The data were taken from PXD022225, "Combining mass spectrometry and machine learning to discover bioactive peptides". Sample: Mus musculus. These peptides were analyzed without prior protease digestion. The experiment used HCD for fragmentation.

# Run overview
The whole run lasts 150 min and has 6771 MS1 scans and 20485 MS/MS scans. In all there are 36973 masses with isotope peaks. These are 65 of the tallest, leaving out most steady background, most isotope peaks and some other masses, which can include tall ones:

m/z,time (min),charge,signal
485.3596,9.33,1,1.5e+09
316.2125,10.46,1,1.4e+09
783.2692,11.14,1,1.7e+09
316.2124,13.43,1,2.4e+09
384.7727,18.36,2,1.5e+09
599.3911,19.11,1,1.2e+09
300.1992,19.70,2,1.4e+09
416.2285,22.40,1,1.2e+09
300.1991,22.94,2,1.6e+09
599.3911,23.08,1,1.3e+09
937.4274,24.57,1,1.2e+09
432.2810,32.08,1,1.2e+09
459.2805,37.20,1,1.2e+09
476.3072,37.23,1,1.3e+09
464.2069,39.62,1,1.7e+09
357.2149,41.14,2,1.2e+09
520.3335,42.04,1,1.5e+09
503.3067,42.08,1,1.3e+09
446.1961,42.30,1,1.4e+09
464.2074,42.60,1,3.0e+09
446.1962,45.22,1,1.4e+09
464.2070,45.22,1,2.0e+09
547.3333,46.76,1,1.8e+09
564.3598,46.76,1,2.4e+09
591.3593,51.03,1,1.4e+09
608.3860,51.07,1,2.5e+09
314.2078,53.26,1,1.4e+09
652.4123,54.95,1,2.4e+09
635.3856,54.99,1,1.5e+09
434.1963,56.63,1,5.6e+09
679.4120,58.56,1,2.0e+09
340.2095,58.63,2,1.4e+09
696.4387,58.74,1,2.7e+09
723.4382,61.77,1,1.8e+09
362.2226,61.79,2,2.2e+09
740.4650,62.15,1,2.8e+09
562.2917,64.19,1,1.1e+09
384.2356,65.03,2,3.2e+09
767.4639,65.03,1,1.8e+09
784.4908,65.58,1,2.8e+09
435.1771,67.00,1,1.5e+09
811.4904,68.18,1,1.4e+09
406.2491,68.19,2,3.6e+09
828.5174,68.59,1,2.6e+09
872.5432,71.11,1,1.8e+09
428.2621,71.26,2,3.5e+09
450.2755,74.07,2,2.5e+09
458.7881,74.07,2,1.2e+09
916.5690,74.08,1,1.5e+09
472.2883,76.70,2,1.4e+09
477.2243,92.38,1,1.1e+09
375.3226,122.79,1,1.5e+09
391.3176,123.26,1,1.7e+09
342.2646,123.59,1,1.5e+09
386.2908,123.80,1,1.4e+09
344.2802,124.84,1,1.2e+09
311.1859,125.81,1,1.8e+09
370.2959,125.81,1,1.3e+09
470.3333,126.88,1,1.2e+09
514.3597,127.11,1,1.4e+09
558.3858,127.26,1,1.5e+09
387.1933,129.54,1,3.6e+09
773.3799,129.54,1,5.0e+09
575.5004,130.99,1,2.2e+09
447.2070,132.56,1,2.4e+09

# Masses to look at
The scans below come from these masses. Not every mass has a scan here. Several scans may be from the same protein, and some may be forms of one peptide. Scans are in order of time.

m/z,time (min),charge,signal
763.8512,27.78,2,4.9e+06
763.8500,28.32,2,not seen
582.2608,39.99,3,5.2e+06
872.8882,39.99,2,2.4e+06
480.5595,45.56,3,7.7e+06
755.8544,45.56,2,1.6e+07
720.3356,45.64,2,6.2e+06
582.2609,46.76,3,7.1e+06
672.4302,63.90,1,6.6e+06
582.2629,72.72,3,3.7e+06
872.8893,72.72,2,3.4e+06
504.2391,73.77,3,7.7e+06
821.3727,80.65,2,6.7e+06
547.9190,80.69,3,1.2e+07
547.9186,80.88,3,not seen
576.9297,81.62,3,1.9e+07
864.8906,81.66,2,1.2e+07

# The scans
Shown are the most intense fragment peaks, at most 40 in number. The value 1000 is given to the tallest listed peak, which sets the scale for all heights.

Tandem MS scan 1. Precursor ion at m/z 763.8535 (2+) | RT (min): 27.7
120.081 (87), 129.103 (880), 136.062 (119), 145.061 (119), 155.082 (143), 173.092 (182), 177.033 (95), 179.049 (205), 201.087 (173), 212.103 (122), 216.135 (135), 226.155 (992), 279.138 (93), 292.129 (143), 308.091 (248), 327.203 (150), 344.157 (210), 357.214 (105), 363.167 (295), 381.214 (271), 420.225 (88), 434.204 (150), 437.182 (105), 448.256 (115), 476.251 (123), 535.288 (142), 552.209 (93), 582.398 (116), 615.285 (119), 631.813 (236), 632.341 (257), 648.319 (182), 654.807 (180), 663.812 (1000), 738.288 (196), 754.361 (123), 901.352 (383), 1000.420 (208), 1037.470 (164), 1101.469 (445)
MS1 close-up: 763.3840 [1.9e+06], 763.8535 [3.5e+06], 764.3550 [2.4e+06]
Match: AEPKTVYWDRDM(ox)
Confidence in the match: near certain, 99%
Also possible: none found
From: Beta-2-microglobulin (B2m, P01887)
Fragment assignments:
ion	m/z
a2	173.092
b2	201.087
PKT internal	327.203
y3	437.182
y4	552.209
y9++	615.285
y10-CH4SO++	631.813
y10-H2O++	654.807
y10++	663.812
y5	738.288
y6	901.352
y7	1000.420
y8-CH4SO	1037.470
y8	1101.469

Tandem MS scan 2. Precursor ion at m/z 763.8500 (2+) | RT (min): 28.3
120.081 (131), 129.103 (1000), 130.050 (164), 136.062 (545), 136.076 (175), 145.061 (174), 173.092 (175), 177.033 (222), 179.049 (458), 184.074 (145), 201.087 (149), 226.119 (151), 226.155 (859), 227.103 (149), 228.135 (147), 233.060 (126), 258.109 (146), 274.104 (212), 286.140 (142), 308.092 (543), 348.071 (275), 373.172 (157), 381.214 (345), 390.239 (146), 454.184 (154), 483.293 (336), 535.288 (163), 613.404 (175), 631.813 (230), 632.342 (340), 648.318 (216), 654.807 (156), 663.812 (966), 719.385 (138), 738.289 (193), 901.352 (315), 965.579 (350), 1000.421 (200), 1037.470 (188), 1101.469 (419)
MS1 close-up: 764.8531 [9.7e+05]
The same precursor as scan 1. Shared peaks include that scan's b2, y5, y6, y7, y8 and y10++.
Match: AEPKTVYWDRDM(ox)
Confidence in the match: toss-up, 50%
Also possible: AEPKTVYW(ox)DRDM (long shot, 35%)
From: Beta-2-microglobulin (B2m, P01887)
Fragment assignments (first sequence):
ion	m/z
imm(Y)	136.076
a2	173.092
b2	201.087
y10-CH4SO++	631.813
y10-H2O++	654.807
y10++	663.812
y5	738.289
y6	901.352
y7	1000.421
y8-CH4SO	1037.470
y8	1101.469

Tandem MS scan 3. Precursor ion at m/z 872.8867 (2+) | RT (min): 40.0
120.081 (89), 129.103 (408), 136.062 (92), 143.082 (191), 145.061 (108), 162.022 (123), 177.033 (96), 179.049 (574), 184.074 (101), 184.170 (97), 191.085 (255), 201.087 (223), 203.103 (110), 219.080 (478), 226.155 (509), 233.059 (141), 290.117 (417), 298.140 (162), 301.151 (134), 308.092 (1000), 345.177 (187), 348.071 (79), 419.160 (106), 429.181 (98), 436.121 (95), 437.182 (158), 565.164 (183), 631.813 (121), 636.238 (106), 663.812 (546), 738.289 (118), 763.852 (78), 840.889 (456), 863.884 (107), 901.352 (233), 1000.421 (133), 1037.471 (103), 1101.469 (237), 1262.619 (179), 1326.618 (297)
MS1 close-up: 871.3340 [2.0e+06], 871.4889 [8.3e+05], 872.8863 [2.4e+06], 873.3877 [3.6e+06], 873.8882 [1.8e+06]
Relative to scan 1, this peptide measures about 218.07 Da heavier. Recurring here: that scan's y3, y5, y6, y7, y8 and y10++. Moved by the same mass: that scan's b2 to 419.160 (b4 here).
Match: SMAEPKTVYWDRDM(ox)
Confidence in the match: near certain, 99%
Also possible: none found
From: Beta-2-microglobulin (B2m, P01887)
Fragment assignments:
ion	m/z
a2	191.085
b2	219.080
b3	290.117
AEP internal	298.140
b4	419.160
MAEP internal	429.181
y3	437.182
y10-CH4SO++	631.813
y10++	663.812
y5	738.289
y12++	763.852
precursor-CH4SO++	840.889
precursor-H2O++	863.884
y6	901.352
y7	1000.421
y8-CH4SO	1037.471
y8	1101.469
y10-CH4SO	1262.619
y10	1326.618

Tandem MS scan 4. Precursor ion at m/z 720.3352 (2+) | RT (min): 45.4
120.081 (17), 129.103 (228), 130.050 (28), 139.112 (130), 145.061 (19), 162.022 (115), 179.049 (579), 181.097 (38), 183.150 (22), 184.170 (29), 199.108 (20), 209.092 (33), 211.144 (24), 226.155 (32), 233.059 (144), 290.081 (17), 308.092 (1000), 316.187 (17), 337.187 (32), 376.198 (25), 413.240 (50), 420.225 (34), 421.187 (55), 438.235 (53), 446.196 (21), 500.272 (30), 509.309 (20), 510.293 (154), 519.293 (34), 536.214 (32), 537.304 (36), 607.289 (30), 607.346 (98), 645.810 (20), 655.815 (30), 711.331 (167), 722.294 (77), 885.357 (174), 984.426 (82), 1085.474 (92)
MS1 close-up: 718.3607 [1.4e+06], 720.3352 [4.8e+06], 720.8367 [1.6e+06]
Match: EPKTVYWDRDM
Confidence in the match: near certain, 99%
Also possible: none found
From: Beta-2-microglobulin (B2m, P01887)
Fragment assignments:
ion	m/z
a2	199.108
b2-H2O	209.092
b3-H2O	337.187
y3	421.187
b4-H2O	438.235
y4	536.214
b5-H2O	537.304
y9++	607.289
b10++	645.810
y10++	655.815
precursor-H2O++	711.331
y5	722.294
y6	885.357
y7	984.426
y8	1085.474

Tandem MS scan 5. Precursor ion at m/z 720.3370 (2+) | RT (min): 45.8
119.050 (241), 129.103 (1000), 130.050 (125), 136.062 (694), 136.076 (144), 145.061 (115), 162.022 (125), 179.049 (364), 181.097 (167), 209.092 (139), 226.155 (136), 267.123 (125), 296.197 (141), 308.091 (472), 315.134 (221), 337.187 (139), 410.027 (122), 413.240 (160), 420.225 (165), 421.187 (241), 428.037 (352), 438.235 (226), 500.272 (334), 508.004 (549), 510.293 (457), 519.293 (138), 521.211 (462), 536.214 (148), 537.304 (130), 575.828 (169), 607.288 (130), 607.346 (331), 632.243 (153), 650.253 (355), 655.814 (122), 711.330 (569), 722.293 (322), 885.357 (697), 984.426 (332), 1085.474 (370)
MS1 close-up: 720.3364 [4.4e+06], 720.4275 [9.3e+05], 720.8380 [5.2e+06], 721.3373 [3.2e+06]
Same precursor as scan 4 and at about the same time. Shared peaks include that scan's y3, y4, y5, y6, y7, y8, y9++ and y10++.
Match: EPKTVYWDRDM
Confidence in the match: near certain, 99%
Also possible: none found
From: Beta-2-microglobulin (B2m, P01887)
Fragment assignments:
ion	m/z
imm(Y)	136.076
b2-H2O	209.092
b3-H2O	337.187
y3	421.187
b4-H2O	438.235
y4	536.214
b5-H2O	537.304
y9++	607.288
y10++	655.814
precursor-H2O++	711.330
y5	722.293
y6	885.357
y7	984.426
y8	1085.474

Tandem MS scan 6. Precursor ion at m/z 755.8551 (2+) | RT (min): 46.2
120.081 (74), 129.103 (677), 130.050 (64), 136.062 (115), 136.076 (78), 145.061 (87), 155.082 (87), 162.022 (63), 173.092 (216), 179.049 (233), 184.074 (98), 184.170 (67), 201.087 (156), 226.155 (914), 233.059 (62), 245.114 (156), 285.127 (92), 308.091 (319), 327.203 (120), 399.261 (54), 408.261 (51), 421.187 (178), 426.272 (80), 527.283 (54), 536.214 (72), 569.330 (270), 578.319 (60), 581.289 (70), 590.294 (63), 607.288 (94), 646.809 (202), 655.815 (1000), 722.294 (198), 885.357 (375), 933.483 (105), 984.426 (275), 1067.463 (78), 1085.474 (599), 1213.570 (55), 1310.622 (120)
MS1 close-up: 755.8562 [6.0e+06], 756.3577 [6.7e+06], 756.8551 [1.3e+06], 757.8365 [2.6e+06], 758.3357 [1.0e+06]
Against scan 1, this peptide measures about 16.00 Da lighter. Shared peaks include scan 1's b2. Shifted by that mass: that scan's y3 to 421.187, y4 to 536.214, y5 to 722.294, y6 to 885.357, y7 to 984.426.
Match: AEPKTVYWDRDM
Confidence in the match: near certain, 99%
Also possible: none found
From: Beta-2-microglobulin (B2m, P01887)
Fragment assignments:
ion	m/z
imm(Y)	136.076
a2	173.092
b2	201.087
PK internal	226.155
PKT internal	327.203
y3	421.187
PKTV internal	426.272
b5	527.283
y4	536.214
y9++	607.288
y10-H2O++	646.809
y10++	655.815
y5	722.294
y6	885.357
y7	984.426
y8-H2O	1067.463
y8	1085.474
y9	1213.570
y10	1310.622

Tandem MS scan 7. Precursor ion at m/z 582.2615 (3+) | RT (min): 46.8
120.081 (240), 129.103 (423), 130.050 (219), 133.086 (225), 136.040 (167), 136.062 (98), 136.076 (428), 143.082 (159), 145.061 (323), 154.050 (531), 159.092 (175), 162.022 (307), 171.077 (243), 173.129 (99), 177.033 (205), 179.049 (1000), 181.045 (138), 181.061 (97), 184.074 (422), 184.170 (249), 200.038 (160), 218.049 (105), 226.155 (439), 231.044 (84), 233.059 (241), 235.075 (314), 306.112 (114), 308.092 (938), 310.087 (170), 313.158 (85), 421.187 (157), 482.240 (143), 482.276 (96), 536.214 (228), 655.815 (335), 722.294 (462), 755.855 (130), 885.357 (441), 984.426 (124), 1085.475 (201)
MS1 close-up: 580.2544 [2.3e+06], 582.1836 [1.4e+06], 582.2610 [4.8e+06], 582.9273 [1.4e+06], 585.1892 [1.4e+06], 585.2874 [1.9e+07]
Against scan 6, this peptide measures about 234.07 Da heavier. Recurring here: scan 6's y3, y4, y5, y6, y7, y8 and y10++.
Match: SM(ox)AEPKTVYWDRDM
Confidence in the match: near certain, 99%
Also possible: none found
From: Beta-2-microglobulin (B2m, P01887)
Fragment assignments:
ion	m/z
imm(Y)	136.076
imm(W)	159.092
b2-CH4SO	171.077
b2	235.075
b3	306.112
y3	421.187
y4	536.214
y10++	655.815
y5	722.294
y12++	755.855
y6	885.357
y7	984.426
y8	1085.475

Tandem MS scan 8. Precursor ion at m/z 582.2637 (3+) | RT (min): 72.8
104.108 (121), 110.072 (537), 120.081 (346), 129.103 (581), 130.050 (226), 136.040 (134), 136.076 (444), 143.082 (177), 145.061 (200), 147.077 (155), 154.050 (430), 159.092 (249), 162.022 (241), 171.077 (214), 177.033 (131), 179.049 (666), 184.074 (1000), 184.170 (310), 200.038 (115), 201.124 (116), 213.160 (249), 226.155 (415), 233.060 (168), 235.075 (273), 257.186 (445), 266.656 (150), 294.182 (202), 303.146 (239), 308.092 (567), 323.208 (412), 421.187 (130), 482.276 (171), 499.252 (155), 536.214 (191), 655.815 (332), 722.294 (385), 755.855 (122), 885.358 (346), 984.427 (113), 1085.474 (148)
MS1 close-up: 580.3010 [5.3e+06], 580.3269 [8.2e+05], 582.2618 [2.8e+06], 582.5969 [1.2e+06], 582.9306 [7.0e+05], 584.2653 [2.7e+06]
The same precursor as scan 7, but 26 min later. The peaks in common include scan 7's y3, y4, y5, y6, y7, y8, y10++ and y12++.
Match: SM(ox)AEPKTVYWDRDM
Confidence in the match: near certain, 99%
Also possible: none found
From: Beta-2-microglobulin (B2m, P01887)
Fragment assignments:
ion	m/z
imm(Y)	136.076
imm(W)	159.092
b2-CH4SO	171.077
b2	235.075
y3	421.187
y4	536.214
y10++	655.815
y5	722.294
y12++	755.855
y6	885.358
y7	984.427
y8	1085.474

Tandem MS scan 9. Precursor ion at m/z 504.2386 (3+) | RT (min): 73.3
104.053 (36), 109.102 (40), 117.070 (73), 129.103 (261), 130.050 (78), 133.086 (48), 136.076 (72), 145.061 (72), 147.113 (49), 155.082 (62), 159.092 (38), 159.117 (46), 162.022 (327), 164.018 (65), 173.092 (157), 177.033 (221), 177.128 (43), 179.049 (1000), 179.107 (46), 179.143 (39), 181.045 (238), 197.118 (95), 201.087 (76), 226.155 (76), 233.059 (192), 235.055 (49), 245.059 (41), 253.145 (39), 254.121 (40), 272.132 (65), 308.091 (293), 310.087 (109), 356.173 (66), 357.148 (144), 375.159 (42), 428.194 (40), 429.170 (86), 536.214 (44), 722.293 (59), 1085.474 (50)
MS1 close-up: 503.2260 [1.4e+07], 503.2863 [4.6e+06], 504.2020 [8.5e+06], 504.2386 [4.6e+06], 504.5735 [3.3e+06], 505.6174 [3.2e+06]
Same neutral mass as scan 6, in a different charge state, but 27 min later. The peaks in common include scan 6's b2, y4, y5 and y8.
Match: AEPKTVYWDRDM
Confidence in the match: very likely, 90%
Also possible: none found
From: Beta-2-microglobulin (B2m, P01887)
Fragment assignments:
ion	m/z
imm(M)	104.053
imm(Y)	136.076
imm(W)	159.092
a2	173.092
b2	201.087
y4	536.214
y5	722.293
y8	1085.474

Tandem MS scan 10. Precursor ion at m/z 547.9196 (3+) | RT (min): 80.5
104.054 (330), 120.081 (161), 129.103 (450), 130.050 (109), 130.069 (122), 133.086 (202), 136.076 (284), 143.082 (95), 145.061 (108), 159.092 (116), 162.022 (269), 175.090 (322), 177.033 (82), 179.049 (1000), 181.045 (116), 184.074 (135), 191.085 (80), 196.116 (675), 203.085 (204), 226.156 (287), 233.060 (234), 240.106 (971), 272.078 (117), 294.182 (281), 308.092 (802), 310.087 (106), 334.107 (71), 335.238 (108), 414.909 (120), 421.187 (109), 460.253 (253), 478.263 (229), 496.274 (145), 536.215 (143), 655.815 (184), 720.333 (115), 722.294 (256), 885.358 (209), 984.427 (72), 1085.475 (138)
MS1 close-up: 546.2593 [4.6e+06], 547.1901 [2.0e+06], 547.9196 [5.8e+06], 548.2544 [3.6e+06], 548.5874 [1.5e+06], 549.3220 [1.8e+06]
Against scan 6, this peptide measures about 131.04 Da heavier. Recurring here: scan 6's y3, y4, y5, y6, y7, y8 and y10++.
Match: MAEPKTVYWDRDM
Confidence in the match: near certain, 99%
Also possible: none found
From: Beta-2-microglobulin (B2m, P01887)
Fragment assignments:
ion	m/z
imm(M)	104.054
imm(Y)	136.076
imm(W)	159.092
a2	175.090
b2	203.085
y3	421.187
y4	536.215
y10++	655.815
y11++	720.333
y5	722.294
y6	885.358
y7	984.427
y8	1085.475

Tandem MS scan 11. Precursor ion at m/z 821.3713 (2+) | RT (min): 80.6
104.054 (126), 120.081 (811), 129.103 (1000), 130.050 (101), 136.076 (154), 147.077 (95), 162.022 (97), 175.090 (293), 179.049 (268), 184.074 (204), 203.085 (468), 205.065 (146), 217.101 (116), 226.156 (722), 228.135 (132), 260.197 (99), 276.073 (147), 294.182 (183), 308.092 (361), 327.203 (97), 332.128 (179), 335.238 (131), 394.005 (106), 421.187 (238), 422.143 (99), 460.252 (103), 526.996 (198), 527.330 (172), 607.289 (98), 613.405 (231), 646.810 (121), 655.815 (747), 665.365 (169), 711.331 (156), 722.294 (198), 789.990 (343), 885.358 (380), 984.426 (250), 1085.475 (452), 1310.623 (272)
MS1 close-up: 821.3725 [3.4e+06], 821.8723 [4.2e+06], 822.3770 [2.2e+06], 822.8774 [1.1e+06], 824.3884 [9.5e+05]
Same neutral mass as scan 10, at another charge and at about the same time. The peaks in common include scan 10's b2, y3, y5, y6, y7, y8 and y10++.
Match: MAEPKTVYWDRDM
Confidence in the match: near certain, 99%
Also possible: none found
From: Beta-2-microglobulin (B2m, P01887)
Fragment assignments:
ion	m/z
imm(M)	104.054
imm(Y)	136.076
a2	175.090
b2	203.085
PK internal	226.156
PKT internal	327.203
b3	332.128
y3	421.187
y9++	607.289
y10-H2O++	646.810
y10++	655.815
y11-H2O++	711.331
y5	722.294
y6	885.358
y7	984.426
y8	1085.475
y10	1310.623

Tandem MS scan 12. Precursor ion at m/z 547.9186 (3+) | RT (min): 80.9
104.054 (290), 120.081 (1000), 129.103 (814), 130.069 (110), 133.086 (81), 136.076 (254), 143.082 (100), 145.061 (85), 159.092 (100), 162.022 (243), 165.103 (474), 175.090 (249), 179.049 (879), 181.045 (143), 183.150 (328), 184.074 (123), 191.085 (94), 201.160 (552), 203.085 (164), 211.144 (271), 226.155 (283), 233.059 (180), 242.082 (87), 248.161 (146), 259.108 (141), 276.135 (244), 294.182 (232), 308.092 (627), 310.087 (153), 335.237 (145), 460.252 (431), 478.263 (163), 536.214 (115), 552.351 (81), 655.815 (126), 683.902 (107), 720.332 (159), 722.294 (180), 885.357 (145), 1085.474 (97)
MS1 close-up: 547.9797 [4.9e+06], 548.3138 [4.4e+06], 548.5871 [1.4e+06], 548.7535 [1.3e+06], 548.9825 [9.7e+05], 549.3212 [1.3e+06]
Same precursor as scan 10 and at about the same time. Shared peaks include that scan's b2, y4, y5, y6, y8, y10++ and y11++.
Match: MAEPKTVYWDRDM
Confidence in the match: near certain, 99%
Also possible: none found
From: Beta-2-microglobulin (B2m, P01887)
Fragment assignments:
ion	m/z
imm(M)	104.054
imm(Y)	136.076
imm(W)	159.092
a2	175.090
b2	203.085
y4	536.214
y10++	655.815
y11++	720.332
y5	722.294
y6	885.357
y8	1085.474

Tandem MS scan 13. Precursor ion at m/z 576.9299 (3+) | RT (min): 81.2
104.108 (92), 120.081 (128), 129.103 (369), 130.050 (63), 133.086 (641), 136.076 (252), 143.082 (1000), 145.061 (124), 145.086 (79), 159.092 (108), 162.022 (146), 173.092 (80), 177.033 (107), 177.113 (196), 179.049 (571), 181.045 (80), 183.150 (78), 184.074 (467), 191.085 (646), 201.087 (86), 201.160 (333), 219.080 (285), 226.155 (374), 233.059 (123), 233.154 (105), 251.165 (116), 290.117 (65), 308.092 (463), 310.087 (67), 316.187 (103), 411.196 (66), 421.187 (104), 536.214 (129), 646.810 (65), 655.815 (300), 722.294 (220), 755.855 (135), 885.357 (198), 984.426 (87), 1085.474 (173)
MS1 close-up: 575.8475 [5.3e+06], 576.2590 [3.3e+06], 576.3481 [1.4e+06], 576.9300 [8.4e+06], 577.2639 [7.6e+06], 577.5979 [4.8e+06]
Compared with scan 3, this peptide measures about 15.99 Da lighter. The peaks in common include scan 3's b2 and b3. Shifted by that mass: scan 3's y3 to 421.187, y5 to 722.294, y6 to 885.357, y7 to 984.426, y8 to 1085.474.
Match: SMAEPKTVYWDRDM
Confidence in the match: near certain, 99%
Also possible: none found
From: Beta-2-microglobulin (B2m, P01887)
Fragment assignments:
ion	m/z
imm(Y)	136.076
imm(W)	159.092
a2	191.085
b2	219.080
b3	290.117
y3	421.187
y4	536.214
y10-H2O++	646.810
y10++	655.815
y5	722.294
y12++	755.855
y6	885.357
y7	984.426
y8	1085.474

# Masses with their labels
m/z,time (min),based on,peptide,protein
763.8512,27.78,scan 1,AEPKTVYWDRDM(ox),B2m
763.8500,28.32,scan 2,AEPKTVYWDRDM(ox) (site uncertain),B2m
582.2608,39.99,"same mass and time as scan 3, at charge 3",SMAEPKTVYWDRDM(ox),B2m
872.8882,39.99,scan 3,SMAEPKTVYWDRDM(ox),B2m
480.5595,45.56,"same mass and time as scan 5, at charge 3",EPKTVYWDRDM,B2m
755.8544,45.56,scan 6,AEPKTVYWDRDM,B2m
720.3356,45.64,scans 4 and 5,EPKTVYWDRDM,B2m
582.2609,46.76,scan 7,SM(ox)AEPKTVYWDRDM,B2m
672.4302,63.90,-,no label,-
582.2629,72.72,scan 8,SM(ox)AEPKTVYWDRDM,B2m
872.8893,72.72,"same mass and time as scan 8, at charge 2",SM(ox)AEPKTVYWDRDM,B2m
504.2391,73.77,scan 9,AEPKTVYWDRDM,B2m
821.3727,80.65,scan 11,MAEPKTVYWDRDM,B2m
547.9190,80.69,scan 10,MAEPKTVYWDRDM,B2m
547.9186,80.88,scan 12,MAEPKTVYWDRDM,B2m
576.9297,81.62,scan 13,SMAEPKTVYWDRDM,B2m
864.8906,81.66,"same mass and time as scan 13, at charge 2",SMAEPKTVYWDRDM,B2m

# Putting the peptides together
- Scans 1, 2, 3, 4, 5, 6, 7, 8, 9, 10, 11, 12 and 13: 4 peptides of Beta-2-microglobulin (B2m, P01887). These scans cover residues 106-119 of its 119 residues.